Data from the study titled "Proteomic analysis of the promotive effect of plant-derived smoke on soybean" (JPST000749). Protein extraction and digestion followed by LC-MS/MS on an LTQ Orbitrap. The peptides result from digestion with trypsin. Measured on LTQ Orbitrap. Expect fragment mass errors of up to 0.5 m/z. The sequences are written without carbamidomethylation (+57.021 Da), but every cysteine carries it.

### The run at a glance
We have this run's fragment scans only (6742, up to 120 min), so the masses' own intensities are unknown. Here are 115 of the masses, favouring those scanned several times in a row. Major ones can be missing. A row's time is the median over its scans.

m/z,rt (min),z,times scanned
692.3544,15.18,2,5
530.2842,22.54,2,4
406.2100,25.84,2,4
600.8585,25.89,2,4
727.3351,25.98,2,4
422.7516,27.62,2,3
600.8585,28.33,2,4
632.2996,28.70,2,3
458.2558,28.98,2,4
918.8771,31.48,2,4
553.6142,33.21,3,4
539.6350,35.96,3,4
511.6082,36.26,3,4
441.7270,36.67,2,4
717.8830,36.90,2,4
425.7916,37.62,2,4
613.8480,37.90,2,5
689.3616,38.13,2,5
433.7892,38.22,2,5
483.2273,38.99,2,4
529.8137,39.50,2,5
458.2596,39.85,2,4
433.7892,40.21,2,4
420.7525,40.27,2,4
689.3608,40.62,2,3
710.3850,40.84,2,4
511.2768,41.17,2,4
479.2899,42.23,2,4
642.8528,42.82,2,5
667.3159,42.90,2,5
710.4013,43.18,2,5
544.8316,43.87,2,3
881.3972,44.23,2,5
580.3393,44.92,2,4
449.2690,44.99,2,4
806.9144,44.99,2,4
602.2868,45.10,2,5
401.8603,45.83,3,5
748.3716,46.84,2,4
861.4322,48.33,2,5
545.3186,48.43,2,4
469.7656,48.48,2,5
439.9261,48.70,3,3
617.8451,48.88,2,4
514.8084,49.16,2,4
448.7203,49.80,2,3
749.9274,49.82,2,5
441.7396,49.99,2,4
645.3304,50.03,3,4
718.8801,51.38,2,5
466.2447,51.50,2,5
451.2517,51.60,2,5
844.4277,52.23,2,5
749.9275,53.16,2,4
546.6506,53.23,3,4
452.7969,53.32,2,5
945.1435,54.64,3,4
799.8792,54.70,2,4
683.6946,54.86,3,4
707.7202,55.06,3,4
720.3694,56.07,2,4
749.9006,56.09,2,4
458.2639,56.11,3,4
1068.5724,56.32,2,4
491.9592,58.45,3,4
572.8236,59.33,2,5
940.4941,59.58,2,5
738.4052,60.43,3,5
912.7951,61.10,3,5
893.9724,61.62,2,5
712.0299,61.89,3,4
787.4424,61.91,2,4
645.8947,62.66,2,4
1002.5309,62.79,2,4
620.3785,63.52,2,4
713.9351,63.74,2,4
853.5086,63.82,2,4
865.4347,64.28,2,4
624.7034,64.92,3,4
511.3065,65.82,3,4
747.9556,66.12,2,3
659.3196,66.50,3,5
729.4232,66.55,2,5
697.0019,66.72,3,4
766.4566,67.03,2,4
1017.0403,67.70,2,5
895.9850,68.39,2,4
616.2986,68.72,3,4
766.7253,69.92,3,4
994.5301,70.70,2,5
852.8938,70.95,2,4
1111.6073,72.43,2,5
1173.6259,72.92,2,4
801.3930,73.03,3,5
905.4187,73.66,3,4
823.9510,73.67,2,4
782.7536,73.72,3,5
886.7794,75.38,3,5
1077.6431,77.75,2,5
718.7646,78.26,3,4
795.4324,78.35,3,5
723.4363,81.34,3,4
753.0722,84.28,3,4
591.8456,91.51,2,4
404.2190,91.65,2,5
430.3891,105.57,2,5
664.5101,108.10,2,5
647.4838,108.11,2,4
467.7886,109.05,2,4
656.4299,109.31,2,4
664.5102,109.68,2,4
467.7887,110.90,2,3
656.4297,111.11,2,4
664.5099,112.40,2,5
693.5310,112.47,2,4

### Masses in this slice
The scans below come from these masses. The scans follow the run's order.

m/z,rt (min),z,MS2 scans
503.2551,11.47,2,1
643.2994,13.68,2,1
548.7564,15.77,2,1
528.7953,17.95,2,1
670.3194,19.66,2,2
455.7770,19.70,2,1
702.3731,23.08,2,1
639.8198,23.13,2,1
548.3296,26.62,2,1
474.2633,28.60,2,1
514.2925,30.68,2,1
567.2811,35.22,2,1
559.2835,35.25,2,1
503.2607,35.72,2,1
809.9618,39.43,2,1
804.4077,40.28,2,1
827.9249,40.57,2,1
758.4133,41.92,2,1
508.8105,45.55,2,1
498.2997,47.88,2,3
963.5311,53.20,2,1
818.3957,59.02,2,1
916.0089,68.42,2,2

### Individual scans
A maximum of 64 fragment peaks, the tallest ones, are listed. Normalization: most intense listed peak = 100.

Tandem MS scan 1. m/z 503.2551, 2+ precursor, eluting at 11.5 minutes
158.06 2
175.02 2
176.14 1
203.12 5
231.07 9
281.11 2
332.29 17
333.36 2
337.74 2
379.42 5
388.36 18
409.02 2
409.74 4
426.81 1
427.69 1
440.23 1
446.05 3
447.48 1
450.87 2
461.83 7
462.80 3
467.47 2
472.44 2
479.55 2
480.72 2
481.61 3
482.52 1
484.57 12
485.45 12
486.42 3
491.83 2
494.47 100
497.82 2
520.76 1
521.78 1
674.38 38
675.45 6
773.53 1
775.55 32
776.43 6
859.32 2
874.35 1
Identified fragments: 674.38 -> y7, 337.74 -> y7++, 775.55 -> y8, 388.36 -> y8++, 231.07 -> b2, 332.29 -> b3, 379.42 -> y8-H2O++, 203.12 -> a2, 494.47 -> precursor-H2O++, 675.45 -> y7 M+1, 776.43 -> y8 M+1
Likeliest peptide: MVTPGSQSAK
Probability: 98%
Runners-up: n/a

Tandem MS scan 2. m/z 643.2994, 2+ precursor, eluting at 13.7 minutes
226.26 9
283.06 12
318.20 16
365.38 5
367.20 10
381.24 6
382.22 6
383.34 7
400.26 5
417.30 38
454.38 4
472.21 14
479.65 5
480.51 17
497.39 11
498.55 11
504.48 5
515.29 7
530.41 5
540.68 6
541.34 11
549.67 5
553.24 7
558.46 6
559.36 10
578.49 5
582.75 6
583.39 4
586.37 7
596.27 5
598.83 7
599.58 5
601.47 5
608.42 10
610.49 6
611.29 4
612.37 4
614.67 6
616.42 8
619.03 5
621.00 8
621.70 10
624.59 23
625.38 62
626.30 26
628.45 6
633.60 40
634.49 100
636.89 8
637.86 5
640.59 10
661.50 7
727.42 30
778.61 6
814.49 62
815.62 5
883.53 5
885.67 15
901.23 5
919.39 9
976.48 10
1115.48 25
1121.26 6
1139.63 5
Identified fragments: 367.20 -> y3, 553.24 -> y5, 640.59 -> y6, 727.42 -> y7, 814.49 -> y8, 885.67 -> y9, 1115.48 -> y11, 558.46 -> y11++, 472.21 -> b5, 559.36 -> b6, 919.39 -> b10, 976.48 -> b11, 1139.63 -> b12, 383.34 -> b4-H2O, 454.38 -> b5-H2O, 541.34 -> b6-H2O, 628.45 -> b7-H2O, 634.49 -> precursor-H2O++, 815.62 -> y8 M+1
Likeliest peptide: VADDASSSSVGYK
Probability: 99%
Runners-up: n/a

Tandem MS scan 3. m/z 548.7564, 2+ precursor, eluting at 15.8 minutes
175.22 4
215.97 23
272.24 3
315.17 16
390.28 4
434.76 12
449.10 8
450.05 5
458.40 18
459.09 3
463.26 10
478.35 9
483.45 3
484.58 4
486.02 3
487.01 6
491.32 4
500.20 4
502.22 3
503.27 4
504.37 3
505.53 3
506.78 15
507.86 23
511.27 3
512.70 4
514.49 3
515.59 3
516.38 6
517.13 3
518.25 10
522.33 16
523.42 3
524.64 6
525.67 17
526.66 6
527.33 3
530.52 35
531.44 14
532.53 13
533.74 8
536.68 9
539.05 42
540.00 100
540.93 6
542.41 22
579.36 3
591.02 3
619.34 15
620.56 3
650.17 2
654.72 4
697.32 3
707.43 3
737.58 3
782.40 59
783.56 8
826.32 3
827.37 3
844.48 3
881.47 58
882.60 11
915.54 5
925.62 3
Identified fragments: 390.28 -> y3, 518.25 -> y4, 619.34 -> y5, 782.40 -> y6, 881.47 -> y7, 315.17 -> b3, 478.35 -> b4, 579.36 -> b5, 707.43 -> b6, 844.48 -> b7, 915.54 -> b8, 458.40 -> b8++, 827.37 -> b7-NH3, 540.00 -> precursor-H2O++, 783.56 -> y6 M+1, 882.60 -> y7 M+1
Likeliest peptide: SQVYTQHAY
Probability: 99%
Runners-up: n/a

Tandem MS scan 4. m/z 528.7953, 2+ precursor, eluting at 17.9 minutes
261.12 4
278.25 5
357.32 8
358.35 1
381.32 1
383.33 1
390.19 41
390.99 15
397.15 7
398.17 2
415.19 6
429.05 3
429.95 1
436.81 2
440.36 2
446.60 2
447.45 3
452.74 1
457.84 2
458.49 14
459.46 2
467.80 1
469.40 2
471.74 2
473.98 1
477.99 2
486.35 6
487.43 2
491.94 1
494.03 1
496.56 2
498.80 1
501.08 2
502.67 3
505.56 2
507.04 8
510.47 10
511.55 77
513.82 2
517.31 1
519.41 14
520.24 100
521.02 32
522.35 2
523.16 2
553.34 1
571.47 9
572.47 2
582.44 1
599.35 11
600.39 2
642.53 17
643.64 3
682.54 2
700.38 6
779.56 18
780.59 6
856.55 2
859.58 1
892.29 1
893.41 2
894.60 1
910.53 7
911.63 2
Identified fragments: 357.32 -> y3, 458.49 -> y4, 571.47 -> y5, 642.53 -> y6, 779.56 -> y7, 390.19 -> y7++, 278.25 -> b2, 415.19 -> b3, 486.35 -> b4, 599.35 -> b5, 700.38 -> b6, 910.53 -> b8, 261.12 -> b2-NH3, 397.15 -> b3-H2O, 469.40 -> b4-NH3, 520.24 -> precursor-H2O++, 358.35 -> y3 M+1, 459.46 -> y4 M+1, 487.43 -> b4 M+1, 572.47 -> y5 M+1, 600.39 -> b5 M+1, 643.64 -> y6 M+1, 911.63 -> b8 M+1
Likeliest peptide: YNHAITPLK
Probability: 99%
Runners-up: n/a

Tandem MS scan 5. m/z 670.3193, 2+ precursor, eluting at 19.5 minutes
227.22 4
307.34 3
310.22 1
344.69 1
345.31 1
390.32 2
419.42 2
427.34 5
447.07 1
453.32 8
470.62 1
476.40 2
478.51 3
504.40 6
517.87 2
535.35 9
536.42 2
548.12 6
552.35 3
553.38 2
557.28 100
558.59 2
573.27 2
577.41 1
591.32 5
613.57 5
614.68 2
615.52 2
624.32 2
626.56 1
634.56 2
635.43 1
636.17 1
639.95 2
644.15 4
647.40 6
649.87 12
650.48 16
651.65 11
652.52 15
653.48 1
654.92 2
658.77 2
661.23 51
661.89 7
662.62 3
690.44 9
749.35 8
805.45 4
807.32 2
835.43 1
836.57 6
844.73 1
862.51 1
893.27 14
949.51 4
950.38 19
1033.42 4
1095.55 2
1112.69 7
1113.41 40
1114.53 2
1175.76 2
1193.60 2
Identified fragments: 390.32 -> y3, 949.51 -> y9, 950.38 -> b9, 650.48 -> a6, 661.23 -> precursor-H2O++
Likeliest peptide: MKMISSASNENK
Probability: 60%
Runners-up: n/a

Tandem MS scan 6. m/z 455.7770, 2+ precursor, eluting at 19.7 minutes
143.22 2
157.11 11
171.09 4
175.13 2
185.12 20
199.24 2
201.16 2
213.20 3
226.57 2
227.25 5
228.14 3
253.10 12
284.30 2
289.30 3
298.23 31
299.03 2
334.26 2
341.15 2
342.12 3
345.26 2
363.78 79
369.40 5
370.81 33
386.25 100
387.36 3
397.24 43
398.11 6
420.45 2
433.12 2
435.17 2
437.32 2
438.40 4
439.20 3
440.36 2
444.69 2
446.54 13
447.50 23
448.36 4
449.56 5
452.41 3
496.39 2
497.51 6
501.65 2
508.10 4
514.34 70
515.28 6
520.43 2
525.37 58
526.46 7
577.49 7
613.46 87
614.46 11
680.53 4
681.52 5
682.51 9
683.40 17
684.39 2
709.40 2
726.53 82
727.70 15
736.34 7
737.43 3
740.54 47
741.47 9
Identified fragments: 175.13 -> y1, 289.30 -> y2, 386.25 -> y3, 514.34 -> y4, 613.46 -> y5, 726.53 -> y6, 363.78 -> y6++, 185.12 -> b2, 298.23 -> b3, 397.24 -> b4, 525.37 -> b5, 157.11 -> a2 or y1-H2O, 387.36 -> y3 M+1, 398.11 -> b4 M+1, 515.28 -> y4 M+1, 526.46 -> b5 M+1, 614.46 -> y5 M+1, 727.70 -> y6 M+1
Likeliest peptide: AIIVQPNR
Probability: 99%
Runners-up: n/a

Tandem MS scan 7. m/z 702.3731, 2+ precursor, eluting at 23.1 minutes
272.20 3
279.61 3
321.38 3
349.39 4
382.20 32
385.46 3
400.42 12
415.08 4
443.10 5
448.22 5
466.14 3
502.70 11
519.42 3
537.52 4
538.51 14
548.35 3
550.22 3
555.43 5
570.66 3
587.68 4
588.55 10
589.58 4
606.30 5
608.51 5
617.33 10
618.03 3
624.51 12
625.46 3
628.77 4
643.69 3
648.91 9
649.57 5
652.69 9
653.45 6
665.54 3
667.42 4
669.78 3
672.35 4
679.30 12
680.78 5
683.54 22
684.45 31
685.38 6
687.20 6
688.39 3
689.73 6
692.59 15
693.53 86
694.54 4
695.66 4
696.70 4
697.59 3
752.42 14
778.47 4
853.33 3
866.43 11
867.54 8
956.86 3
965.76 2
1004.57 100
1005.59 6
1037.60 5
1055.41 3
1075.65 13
Identified fragments: 349.39 -> y3, 448.22 -> y4, 519.42 -> y5, 606.30 -> y6, 778.47 -> y8, 1004.57 -> y10, 502.70 -> y10++, 1075.65 -> y11, 538.51 -> y11++, 617.33 -> y13++, 400.42 -> b5, 382.20 -> b5-H2O, 679.30 -> b8-H2O, 1037.60 -> b12-H2O, 693.53 -> precursor-H2O++, 1005.59 -> y10 M+1
Likeliest peptide: GLGTAPEATSAVTTK
Probability: 99%
Runners-up: n/a

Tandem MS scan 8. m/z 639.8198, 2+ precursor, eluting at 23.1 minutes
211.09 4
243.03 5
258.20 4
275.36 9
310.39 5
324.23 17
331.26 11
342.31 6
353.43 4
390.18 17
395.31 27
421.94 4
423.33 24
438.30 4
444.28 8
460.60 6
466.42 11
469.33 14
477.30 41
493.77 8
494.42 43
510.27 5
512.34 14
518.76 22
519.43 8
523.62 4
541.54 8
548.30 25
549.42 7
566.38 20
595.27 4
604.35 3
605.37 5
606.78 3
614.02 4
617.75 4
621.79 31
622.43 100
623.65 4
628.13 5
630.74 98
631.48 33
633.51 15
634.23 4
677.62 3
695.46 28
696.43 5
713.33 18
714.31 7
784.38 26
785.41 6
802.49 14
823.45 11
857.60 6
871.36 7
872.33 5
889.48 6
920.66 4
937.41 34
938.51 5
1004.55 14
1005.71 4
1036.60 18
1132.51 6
Identified fragments: 275.36 -> y2, 390.18 -> y3, 477.30 -> y4, 548.30 -> y5, 695.46 -> y6, 823.45 -> y7, 937.41 -> y8, 469.33 -> y8++, 1036.60 -> y9, 518.76 -> y9++, 342.31 -> b3, 802.49 -> b7, 889.48 -> b8, 1004.55 -> b9, 1132.51 -> b10, 258.20 -> y2-NH3, 324.23 -> b3-H2O, 438.30 -> b4-H2O, 566.38 -> b5-H2O, 713.33 -> b6-H2O, 784.38 -> b7-H2O, 630.74 -> precursor-H2O++, 549.42 -> y5 M+1, 696.43 -> y6 M+1, 938.51 -> y8 M+1, 1005.71 -> b9 M+1
Likeliest peptide: EIVNQFASDQK
Probability: 99%
Runners-up: n/a

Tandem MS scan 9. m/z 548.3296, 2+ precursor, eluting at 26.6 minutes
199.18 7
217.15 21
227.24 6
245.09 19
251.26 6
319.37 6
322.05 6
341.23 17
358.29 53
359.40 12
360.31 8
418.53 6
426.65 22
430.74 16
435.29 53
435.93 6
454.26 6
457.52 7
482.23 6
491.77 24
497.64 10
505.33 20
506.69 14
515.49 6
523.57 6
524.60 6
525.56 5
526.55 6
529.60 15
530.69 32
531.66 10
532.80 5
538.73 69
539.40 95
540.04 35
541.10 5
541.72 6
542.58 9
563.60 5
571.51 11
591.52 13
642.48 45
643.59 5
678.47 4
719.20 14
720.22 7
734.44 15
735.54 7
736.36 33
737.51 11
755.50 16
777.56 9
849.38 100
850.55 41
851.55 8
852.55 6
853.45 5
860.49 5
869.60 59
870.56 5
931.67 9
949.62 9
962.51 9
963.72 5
Identified fragments: 319.37 -> y3, 505.33 -> y5, 642.48 -> y6, 755.50 -> y7, 869.60 -> y8, 435.29 -> y8++, 491.77 -> y9++, 227.24 -> b2, 341.23 -> b3, 454.26 -> b4, 591.52 -> b5, 678.47 -> b6, 777.56 -> b7, 949.62 -> b9, 931.67 -> b9-H2O, 199.18 -> a2, 539.40 -> precursor-H2O++, 643.59 -> y6 M+1, 870.56 -> y8 M+1
Likeliest peptide: LLNLHSVATK
Probability: 99%
Runners-up: n/a

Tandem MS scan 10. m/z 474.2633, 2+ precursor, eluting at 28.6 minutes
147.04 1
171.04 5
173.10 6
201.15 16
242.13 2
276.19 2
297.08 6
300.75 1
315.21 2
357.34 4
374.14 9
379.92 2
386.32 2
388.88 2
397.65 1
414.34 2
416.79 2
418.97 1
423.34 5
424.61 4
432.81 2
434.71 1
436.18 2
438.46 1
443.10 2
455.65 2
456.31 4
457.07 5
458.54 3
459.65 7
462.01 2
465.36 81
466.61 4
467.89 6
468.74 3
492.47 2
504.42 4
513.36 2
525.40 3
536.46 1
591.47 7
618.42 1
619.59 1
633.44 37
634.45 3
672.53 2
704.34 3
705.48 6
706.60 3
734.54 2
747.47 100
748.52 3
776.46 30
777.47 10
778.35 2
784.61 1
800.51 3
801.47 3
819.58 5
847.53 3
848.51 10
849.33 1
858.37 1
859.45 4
Identified fragments: 423.34 -> y3, 633.44 -> y5, 747.47 -> y6, 374.14 -> y6++, 848.51 -> y7, 201.15 -> b2, 315.21 -> b3, 525.40 -> b5, 801.47 -> b7, 173.10 -> a2, 465.36 -> precursor-H2O++, 634.45 -> y5 M+1, 748.52 -> y6 M+1, 849.33 -> y7 M+1
Likeliest peptide: VTNPLFEK
Probability: 99%
Runners-up: n/a

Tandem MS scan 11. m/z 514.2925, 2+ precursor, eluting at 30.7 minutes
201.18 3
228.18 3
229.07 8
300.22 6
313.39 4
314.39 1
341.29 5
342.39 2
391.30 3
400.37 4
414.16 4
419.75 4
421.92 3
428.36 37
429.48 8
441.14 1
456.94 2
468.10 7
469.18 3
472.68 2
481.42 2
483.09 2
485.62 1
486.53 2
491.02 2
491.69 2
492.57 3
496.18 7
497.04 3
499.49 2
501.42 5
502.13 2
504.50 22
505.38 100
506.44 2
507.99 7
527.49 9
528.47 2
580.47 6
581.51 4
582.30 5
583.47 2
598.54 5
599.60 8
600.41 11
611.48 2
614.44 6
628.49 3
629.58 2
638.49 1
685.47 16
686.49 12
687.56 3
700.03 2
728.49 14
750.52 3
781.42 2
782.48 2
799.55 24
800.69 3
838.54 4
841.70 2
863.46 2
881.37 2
Identified fragments: 428.36 -> y4, 527.49 -> y5, 614.44 -> y6, 728.49 -> y7, 799.55 -> y8, 229.07 -> b2, 300.22 -> b3, 501.42 -> b5, 600.41 -> b6, 582.30 -> b6-H2O, 505.38 -> precursor-H2O++, 429.48 -> y4 M+1, 528.47 -> y5 M+1, 800.69 -> y8 M+1
Likeliest peptide: DLANSVPIAK
Probability: 50%
Runners-up: DLANSVPLAK 50%
Mass alone cannot separate the I and L versions.

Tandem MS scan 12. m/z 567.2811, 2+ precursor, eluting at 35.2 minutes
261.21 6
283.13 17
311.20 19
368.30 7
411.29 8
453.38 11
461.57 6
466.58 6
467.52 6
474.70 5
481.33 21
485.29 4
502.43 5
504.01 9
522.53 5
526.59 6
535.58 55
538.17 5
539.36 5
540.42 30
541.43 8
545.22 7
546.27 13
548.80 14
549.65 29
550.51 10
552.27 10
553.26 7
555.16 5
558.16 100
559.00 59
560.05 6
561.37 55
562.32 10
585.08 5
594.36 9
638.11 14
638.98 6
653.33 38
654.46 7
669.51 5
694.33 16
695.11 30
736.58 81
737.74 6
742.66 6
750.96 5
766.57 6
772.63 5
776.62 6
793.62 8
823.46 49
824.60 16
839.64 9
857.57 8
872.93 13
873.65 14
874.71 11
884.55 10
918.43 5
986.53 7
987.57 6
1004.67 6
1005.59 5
Identified fragments: 411.29 -> y3, 540.42 -> y4, 653.33 -> y5, 766.57 -> y6, 823.46 -> y7, 986.53 -> y8, 311.20 -> b2, 368.30 -> b3, 481.33 -> b4, 594.36 -> b5, 283.13 -> a2, 558.16 -> precursor-H2O++, 541.43 -> y4 M+1, 654.46 -> y5 M+1
Likeliest peptide: M[+15.9949]YGLIETYK
Probability: 99%
Runners-up: n/a

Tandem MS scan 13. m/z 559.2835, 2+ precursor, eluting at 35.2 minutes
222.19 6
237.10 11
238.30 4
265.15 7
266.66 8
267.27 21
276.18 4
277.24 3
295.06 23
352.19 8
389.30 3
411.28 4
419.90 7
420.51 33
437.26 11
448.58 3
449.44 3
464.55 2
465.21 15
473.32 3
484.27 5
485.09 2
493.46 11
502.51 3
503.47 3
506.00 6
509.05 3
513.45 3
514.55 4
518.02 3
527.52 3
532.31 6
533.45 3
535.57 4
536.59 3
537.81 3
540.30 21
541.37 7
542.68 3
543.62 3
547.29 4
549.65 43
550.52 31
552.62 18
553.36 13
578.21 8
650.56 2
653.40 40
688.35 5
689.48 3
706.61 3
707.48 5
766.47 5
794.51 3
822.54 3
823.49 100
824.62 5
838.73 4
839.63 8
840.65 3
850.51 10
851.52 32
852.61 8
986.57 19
Relative to scan 12, the neutral mass is about 16.00 Da lighter. Shared peaks include scan 12's y3, y4, y5, y6, y7 and y8. Shifted by that mass: that scan's b2 to 295.06, b3 to 352.19, b4 to 465.21, b5 to 578.21.
Identified fragments: 411.28 -> y3, 540.30 -> y4, 653.40 -> y5, 766.47 -> y6, 823.49 -> y7, 986.57 -> y8, 295.06 -> b2, 352.19 -> b3, 465.21 -> b4, 578.21 -> b5, 707.48 -> b6, 267.27 -> a2, 437.26 -> a4, 541.37 -> y4 M+1, 824.62 -> y7 M+1
Likeliest peptide: MYGLIETYK
Probability: 99%
Runners-up: n/a

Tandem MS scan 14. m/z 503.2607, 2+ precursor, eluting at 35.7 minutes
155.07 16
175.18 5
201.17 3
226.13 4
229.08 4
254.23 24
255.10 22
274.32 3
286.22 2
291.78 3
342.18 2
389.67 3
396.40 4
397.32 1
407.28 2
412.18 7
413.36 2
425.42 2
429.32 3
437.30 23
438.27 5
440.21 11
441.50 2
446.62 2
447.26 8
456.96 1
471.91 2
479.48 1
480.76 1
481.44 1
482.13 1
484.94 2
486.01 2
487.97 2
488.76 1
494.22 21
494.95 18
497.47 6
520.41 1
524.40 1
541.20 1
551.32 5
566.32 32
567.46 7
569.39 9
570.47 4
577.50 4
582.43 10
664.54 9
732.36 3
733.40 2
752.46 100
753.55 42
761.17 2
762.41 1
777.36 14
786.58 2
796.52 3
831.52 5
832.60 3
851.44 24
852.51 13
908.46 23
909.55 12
Identified fragments: 175.18 -> y1, 274.32 -> y2, 437.30 -> y3, 566.32 -> y4, 752.46 -> y5, 851.44 -> y6, 908.46 -> y7, 155.07 -> b2, 254.23 -> b3, 440.21 -> b4, 569.39 -> b5, 732.36 -> b6, 831.52 -> b7, 551.32 -> b5-H2O, 226.13 -> a3, 494.22 -> precursor-H2O++, 438.27 -> y3 M+1, 567.46 -> y4 M+1, 570.47 -> b5 M+1, 733.40 -> b6 M+1, 753.55 -> y5 M+1, 832.60 -> b7 M+1, 852.51 -> y6 M+1, 909.55 -> y7 M+1
Likeliest peptide: PGVWEYVR
Probability: 99%
Runners-up: n/a

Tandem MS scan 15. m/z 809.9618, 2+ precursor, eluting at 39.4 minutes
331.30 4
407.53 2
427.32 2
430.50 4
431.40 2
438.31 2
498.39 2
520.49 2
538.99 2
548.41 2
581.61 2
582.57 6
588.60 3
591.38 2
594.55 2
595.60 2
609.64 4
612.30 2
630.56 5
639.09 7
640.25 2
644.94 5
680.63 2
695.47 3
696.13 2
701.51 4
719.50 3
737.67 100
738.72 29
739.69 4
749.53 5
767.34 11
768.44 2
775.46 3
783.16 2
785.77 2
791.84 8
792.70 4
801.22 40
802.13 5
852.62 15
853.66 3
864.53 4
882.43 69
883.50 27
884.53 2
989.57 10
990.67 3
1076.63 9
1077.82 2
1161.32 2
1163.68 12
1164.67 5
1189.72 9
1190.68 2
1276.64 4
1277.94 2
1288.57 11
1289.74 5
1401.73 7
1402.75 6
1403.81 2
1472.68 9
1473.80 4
Identified fragments: 331.30 -> y3, 430.50 -> y4, 737.67 -> y7, 852.62 -> y8, 989.57 -> y9, 1163.68 -> y11, 582.57 -> y11++, 1276.64 -> y12, 639.09 -> y12++, 695.47 -> y13++, 767.34 -> b8, 882.43 -> b9, 1189.72 -> b12, 1288.57 -> b13, 1401.73 -> b14, 1472.68 -> b15, 719.50 -> y7-H2O, 438.31 -> b5-H2O, 612.30 -> b7-H2O, 749.53 -> b8-H2O, 864.53 -> b9-H2O, 1076.63 -> y10 or b11, 801.22 -> precursor-H2O++, 738.72 -> y7 M+1, 768.44 -> b8 M+1, 853.66 -> y8 M+1, 883.50 -> b9 M+1, 990.67 -> y9 M+1, 1164.67 -> y11 M+1, 1190.68 -> b12 M+1, 1289.74 -> b13 M+1, 1402.75 -> b14 M+1, 1473.80 -> b15 M+1
Likeliest peptide: AASILSSHDPPIVLAK
Probability: 99%
Runners-up: n/a

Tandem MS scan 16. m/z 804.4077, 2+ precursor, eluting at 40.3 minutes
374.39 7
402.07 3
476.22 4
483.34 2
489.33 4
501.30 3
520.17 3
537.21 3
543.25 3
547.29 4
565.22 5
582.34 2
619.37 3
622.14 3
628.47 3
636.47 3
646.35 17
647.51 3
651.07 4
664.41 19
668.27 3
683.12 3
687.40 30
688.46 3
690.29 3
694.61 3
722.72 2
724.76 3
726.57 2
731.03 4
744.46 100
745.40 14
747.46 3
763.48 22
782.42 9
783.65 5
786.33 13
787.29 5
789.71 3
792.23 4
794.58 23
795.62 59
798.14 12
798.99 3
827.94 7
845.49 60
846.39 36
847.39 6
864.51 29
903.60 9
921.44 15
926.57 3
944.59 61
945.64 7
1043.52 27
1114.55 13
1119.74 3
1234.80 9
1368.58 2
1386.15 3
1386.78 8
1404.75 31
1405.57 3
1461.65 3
Identified fragments: 374.39 -> y4, 489.33 -> y5, 687.40 -> y7, 744.46 -> y8, 845.49 -> y9, 944.59 -> y10, 1043.52 -> y11, 1114.55 -> y12, 651.07 -> y13++, 694.61 -> y14++, 565.22 -> b5, 664.41 -> b6, 763.48 -> b7, 864.51 -> b8, 921.44 -> b9, 1119.74 -> b11, 1234.80 -> b12, 1404.75 -> b14, 1461.65 -> b15, 926.57 -> y10-H2O, 476.22 -> b4-H2O, 547.29 -> b5-H2O, 646.35 -> b6-H2O, 903.60 -> b9-H2O, 1386.78 -> b14-H2O, 537.21 -> a5, 636.47 -> a6, 795.62 -> precursor-H2O++, 647.51 -> b6-H2O M+1, 688.46 -> y7 M+1, 846.39 -> y9 M+1, 945.64 -> y10 M+1, 1405.57 -> b14 M+1
Likeliest peptide: YGSWAVVTGPTDGIGK
Probability: 98%
Runners-up: n/a

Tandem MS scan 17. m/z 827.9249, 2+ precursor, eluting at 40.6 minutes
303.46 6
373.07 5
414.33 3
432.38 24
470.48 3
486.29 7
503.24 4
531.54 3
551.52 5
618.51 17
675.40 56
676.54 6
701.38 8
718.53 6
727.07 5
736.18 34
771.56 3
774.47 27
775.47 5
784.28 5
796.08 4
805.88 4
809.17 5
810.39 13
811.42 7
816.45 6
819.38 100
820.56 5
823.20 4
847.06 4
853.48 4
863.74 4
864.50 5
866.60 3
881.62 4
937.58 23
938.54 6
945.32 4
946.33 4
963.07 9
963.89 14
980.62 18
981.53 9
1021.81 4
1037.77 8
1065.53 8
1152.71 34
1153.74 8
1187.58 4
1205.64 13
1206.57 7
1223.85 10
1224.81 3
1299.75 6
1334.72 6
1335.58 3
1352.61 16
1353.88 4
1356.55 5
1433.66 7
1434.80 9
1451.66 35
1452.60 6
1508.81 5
Identified fragments: 303.46 -> y3, 432.38 -> y4, 531.54 -> y5, 618.51 -> y6, 675.40 -> y7, 774.47 -> y8, 937.58 -> y9, 1065.53 -> y10, 1152.71 -> y11, 1299.75 -> y12, 736.18 -> y14++, 771.56 -> y15++, 503.24 -> b5, 718.53 -> b7, 881.62 -> b8, 980.62 -> b9, 1037.77 -> b10, 1223.85 -> b12, 1352.61 -> b13, 1451.66 -> b14, 1508.81 -> b15, 414.33 -> y4-H2O, 486.29 -> b5-NH3, 701.38 -> b7-NH3, 864.50 -> b8-NH3, 1205.64 -> b12-H2O, 1334.72 -> b13-H2O, 1433.66 -> b14-H2O, 1434.80 -> b14-NH3, 853.48 -> a8, 819.38 -> precursor-H2O++, 676.54 -> y7 M+1, 775.47 -> y8 M+1, 938.54 -> y9 M+1, 981.53 -> b9 M+1, 1153.74 -> y11 M+1, 1224.81 -> b12 M+1, 1452.60 -> b14 M+1
Likeliest peptide: IANGFSQYVGSVEVGK
Probability: 99%
Runners-up: n/a

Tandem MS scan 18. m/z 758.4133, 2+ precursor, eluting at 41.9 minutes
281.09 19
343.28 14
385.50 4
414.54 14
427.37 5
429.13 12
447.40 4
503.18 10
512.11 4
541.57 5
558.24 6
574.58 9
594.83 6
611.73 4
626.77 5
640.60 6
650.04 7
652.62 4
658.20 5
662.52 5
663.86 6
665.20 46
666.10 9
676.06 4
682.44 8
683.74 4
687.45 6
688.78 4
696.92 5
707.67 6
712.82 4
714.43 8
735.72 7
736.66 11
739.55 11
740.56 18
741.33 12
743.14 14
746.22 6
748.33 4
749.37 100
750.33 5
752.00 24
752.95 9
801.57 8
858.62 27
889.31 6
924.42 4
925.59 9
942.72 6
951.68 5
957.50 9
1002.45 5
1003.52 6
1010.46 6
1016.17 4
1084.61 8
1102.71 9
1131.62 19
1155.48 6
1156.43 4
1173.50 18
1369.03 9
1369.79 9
Identified fragments: 343.28 -> y3, 414.54 -> y4, 574.58 -> y5, 687.45 -> y6, 801.57 -> y7, 858.62 -> y8, 957.50 -> y9, 1131.62 -> y11, 385.50 -> b4, 942.72 -> b10, 1102.71 -> b11, 1173.50 -> b12, 640.60 -> b7-H2O, 925.59 -> b10-NH3, 1084.61 -> b11-H2O, 749.37 -> precursor-H2O++
Likeliest peptide: TGLISSVGNLCAPVK
Probability: 99%
Runners-up: n/a

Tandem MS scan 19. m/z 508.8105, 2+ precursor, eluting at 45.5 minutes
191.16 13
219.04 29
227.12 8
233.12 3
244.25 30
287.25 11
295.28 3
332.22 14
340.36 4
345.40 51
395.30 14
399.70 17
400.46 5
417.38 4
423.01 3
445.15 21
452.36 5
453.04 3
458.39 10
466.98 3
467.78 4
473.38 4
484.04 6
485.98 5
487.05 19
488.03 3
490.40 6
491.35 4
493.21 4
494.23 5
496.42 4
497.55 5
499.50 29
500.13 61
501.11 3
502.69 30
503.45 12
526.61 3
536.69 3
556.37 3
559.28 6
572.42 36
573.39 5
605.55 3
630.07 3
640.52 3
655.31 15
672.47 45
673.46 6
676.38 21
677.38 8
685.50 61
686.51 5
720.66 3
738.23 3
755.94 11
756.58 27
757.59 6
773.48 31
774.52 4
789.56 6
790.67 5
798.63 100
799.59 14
Identified fragments: 244.25 -> y2, 345.40 -> y3, 458.39 -> y4, 572.42 -> y5, 685.50 -> y6, 798.63 -> y7, 473.38 -> y8++, 219.04 -> b2, 332.22 -> b3, 672.47 -> b6, 773.48 -> b7, 756.58 -> b7-NH3, 191.16 -> a2, 417.38 -> a4, 500.13 -> precursor-H2O++, 573.39 -> y5 M+1, 673.46 -> b6 M+1, 686.51 -> y6 M+1, 757.59 -> b7-NH3 M+1, 774.52 -> b7 M+1, 799.59 -> y7 M+1
Likeliest peptide: AFLINLTPK
Probability: 99%
Runners-up: n/a

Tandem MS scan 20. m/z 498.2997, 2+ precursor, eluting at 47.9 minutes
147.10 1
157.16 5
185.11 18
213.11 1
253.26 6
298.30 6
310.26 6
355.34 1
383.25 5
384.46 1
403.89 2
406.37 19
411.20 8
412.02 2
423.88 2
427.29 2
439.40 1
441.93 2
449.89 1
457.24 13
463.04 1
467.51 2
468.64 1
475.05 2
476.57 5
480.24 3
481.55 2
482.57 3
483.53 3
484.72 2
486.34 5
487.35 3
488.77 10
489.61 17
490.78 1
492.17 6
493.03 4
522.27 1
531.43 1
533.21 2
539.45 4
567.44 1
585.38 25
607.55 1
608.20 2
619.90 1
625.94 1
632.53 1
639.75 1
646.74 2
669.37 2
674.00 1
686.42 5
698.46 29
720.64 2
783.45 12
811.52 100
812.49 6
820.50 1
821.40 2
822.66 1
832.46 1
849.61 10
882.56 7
Identified fragments: 310.26 -> y2, 457.24 -> y3, 585.38 -> y4, 698.46 -> y5, 811.52 -> y6, 406.37 -> y6++, 882.56 -> y7, 441.93 -> y7++, 185.11 -> b2, 298.30 -> b3, 539.45 -> b5, 686.42 -> b6, 849.61 -> b7, 669.37 -> b6-NH3, 157.16 -> a2, 489.61 -> precursor-H2O++, 812.49 -> y6 M+1
Likeliest peptide: LALLQFYK
Probability: 95%
Runners-up: n/a

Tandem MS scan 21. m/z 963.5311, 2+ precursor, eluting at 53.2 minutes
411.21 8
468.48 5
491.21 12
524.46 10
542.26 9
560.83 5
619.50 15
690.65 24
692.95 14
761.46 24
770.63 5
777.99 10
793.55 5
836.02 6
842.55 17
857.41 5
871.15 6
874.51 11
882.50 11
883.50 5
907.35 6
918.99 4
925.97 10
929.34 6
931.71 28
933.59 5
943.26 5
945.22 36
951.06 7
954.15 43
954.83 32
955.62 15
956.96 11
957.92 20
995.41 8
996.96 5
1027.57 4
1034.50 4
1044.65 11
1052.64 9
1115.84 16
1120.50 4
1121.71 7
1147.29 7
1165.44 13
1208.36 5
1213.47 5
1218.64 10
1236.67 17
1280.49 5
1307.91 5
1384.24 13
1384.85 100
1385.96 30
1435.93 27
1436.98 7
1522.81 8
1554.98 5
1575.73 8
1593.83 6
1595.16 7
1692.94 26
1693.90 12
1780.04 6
Identified fragments: 491.21 -> y5, 619.50 -> y6, 690.65 -> y7, 761.46 -> y8, 874.51 -> y9, 931.71 -> y10, 1044.65 -> y11, 1115.84 -> y12, 1384.85 -> y15, 692.95 -> y15++, 1554.98 -> y17, 777.99 -> y17++, 842.55 -> y18++, 542.26 -> b5, 882.50 -> b9, 995.41 -> b10, 1052.64 -> b11, 1165.44 -> b12, 1236.67 -> b13, 1307.91 -> b14, 1435.93 -> b15, 1522.81 -> b16, 1593.83 -> b17, 1692.94 -> b18, 857.41 -> y9-NH3, 1027.57 -> y11-NH3, 411.21 -> b4-H2O, 524.46 -> b5-H2O, 793.55 -> b8-H2O, 1034.50 -> b11-H2O, 1218.64 -> b13-H2O, 1575.73 -> b17-H2O, 954.15 -> precursor-H2O++, 883.50 -> b9 M+1, 1385.96 -> y15 M+1, 1436.98 -> b15 M+1, 1693.90 -> b18 M+1
Likeliest peptide: EIEGLPATALGLAAQSAVSK
Probability: 99%
Runners-up: n/a

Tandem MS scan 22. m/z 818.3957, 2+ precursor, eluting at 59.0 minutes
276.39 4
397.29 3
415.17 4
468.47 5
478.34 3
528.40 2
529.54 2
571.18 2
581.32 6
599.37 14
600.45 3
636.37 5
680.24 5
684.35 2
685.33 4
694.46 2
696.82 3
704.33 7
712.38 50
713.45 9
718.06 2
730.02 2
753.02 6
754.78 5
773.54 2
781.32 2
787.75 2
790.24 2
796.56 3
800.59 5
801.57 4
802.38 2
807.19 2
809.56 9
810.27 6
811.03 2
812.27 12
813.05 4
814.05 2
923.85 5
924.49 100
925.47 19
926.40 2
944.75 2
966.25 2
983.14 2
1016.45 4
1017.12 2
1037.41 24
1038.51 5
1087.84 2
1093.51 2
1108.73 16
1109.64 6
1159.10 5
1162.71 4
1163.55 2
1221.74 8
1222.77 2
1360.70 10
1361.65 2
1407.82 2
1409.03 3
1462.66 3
Identified fragments: 276.39 -> y2, 478.34 -> y4, 680.24 -> y6, 924.49 -> y8, 1037.41 -> y9, 1108.73 -> y10, 1221.74 -> y11, 1407.82 -> y12, 704.33 -> y12++, 753.02 -> y13++, 415.17 -> b3, 599.37 -> b5, 712.38 -> b6, 1360.70 -> b12, 397.29 -> b3-H2O, 581.32 -> b5-H2O, 694.46 -> b6-H2O, 684.35 -> a6, 600.45 -> b5 M+1, 713.45 -> b6 M+1, 925.47 -> y8 M+1, 1038.51 -> y9 M+1, 1109.64 -> y10 M+1, 1222.77 -> y11 M+1, 1361.65 -> b12 M+1
Likeliest peptide: MPWLAIPFSDSDTR
Probability: 99%
Runners-up: n/a

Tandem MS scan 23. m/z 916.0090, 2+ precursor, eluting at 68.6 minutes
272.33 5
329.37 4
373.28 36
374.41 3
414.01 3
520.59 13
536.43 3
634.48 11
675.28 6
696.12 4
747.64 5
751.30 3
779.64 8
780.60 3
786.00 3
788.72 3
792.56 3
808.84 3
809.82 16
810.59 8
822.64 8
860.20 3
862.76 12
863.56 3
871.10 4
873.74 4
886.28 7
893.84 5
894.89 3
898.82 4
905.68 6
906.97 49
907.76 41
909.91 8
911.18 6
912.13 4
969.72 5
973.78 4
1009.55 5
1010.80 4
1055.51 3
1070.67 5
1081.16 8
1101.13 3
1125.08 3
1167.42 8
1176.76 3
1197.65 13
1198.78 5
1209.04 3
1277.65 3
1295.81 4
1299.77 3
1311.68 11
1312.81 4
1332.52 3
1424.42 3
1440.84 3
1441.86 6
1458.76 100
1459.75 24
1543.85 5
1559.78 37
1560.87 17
Identified fragments: 272.33 -> y2, 373.28 -> y3, 520.59 -> y4, 634.48 -> y5, 747.64 -> y6, 862.76 -> y7, 1009.55 -> y8, 1167.42 -> y10, 1295.81 -> y11, 809.82 -> y14++, 536.43 -> b5, 822.64 -> b8, 969.72 -> b9, 1197.65 -> b11, 1311.68 -> b12, 1458.76 -> b13, 1559.78 -> b14, 1277.65 -> y11-H2O, 1440.84 -> b13-H2O, 1441.86 -> b13-NH3, 906.97 -> precursor-H2O++, 374.41 -> y3 M+1, 1198.78 -> b11 M+1, 1312.81 -> b12 M+1, 1459.75 -> b13 M+1, 1560.87 -> b14 M+1
Likeliest peptide: VLPLLQSAFDLNFTPR
Probability: 99%
Runners-up: n/a

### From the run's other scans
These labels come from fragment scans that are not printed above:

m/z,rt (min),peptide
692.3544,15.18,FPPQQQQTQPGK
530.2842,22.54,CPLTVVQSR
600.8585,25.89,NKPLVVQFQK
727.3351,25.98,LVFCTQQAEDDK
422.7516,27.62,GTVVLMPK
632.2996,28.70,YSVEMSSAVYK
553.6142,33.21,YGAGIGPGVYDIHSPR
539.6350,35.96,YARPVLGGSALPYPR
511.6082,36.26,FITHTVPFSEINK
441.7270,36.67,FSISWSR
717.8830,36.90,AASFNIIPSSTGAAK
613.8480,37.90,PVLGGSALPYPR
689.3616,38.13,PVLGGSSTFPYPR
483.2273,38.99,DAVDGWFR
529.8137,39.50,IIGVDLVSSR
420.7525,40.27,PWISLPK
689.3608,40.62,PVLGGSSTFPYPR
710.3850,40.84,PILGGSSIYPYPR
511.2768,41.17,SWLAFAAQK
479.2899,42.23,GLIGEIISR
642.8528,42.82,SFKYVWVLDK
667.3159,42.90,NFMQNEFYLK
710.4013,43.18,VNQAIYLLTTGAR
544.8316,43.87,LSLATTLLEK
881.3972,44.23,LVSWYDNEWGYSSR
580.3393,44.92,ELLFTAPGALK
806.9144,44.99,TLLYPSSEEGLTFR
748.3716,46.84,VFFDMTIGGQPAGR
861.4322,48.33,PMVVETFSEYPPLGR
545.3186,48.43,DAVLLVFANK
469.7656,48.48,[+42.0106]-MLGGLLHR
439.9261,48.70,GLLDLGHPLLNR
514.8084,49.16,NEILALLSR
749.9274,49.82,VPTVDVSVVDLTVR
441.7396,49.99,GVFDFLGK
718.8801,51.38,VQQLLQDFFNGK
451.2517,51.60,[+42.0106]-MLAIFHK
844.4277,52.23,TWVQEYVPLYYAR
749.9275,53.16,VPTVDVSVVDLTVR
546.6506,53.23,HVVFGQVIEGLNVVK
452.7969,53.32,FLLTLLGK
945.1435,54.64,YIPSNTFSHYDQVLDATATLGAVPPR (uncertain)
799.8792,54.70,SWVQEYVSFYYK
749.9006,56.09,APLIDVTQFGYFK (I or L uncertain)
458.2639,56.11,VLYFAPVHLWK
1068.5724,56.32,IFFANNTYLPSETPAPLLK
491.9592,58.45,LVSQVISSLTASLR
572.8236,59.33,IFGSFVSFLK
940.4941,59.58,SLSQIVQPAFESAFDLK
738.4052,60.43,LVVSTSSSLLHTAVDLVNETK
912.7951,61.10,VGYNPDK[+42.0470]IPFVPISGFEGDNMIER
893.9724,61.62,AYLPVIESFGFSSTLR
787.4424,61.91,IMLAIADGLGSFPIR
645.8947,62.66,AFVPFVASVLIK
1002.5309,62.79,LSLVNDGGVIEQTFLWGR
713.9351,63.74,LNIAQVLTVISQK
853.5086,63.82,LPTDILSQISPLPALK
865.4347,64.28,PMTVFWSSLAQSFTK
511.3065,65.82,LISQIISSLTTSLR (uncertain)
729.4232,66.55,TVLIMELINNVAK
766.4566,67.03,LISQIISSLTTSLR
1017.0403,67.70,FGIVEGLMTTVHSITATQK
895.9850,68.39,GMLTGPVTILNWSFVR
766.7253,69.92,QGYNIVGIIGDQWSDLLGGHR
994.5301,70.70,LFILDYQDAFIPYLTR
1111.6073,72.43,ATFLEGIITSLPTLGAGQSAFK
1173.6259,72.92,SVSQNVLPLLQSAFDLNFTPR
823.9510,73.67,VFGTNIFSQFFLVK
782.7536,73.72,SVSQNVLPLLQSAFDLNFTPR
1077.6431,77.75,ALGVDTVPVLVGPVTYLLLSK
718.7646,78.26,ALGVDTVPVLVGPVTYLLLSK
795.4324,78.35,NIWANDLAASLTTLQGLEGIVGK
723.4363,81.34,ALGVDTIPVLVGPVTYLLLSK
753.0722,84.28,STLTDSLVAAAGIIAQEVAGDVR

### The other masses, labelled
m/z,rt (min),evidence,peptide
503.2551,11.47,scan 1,MVTPGSQSAK
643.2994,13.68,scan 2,VADDASSSSVGYK
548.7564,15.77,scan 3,SQVYTQHAY
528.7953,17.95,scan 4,YNHAITPLK
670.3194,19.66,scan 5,MKMISSASNENK (uncertain)
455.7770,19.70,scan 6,AIIVQPNR
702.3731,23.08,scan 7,GLGTAPEATSAVTTK
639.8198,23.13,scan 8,EIVNQFASDQK
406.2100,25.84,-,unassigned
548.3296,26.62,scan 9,LLNLHSVATK
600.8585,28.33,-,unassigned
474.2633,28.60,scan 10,VTNPLFEK
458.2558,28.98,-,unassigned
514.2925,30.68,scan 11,DLANSVPIAK (I or L uncertain)
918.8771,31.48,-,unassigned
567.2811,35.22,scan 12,M[+15.9949]YGLIETYK
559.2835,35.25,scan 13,MYGLIETYK
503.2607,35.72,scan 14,PGVWEYVR
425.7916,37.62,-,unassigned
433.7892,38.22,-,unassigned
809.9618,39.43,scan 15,AASILSSHDPPIVLAK
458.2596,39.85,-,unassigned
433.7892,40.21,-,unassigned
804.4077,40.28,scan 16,YGSWAVVTGPTDGIGK
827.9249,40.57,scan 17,IANGFSQYVGSVEVGK
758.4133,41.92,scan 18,TGLISSVGNLCAPVK
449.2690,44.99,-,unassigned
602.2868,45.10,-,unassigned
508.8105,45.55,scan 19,AFLINLTPK
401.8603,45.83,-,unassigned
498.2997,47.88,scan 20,LALLQFYK
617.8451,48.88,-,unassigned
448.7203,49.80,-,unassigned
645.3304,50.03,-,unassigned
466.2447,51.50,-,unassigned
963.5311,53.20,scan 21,EIEGLPATALGLAAQSAVSK
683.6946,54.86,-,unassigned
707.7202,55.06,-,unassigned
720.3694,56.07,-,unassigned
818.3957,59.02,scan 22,MPWLAIPFSDSDTR
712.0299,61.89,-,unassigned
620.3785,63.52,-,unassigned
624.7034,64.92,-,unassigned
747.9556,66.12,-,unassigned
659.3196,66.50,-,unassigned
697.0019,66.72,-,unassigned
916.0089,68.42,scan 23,VLPLLQSAFDLNFTPR
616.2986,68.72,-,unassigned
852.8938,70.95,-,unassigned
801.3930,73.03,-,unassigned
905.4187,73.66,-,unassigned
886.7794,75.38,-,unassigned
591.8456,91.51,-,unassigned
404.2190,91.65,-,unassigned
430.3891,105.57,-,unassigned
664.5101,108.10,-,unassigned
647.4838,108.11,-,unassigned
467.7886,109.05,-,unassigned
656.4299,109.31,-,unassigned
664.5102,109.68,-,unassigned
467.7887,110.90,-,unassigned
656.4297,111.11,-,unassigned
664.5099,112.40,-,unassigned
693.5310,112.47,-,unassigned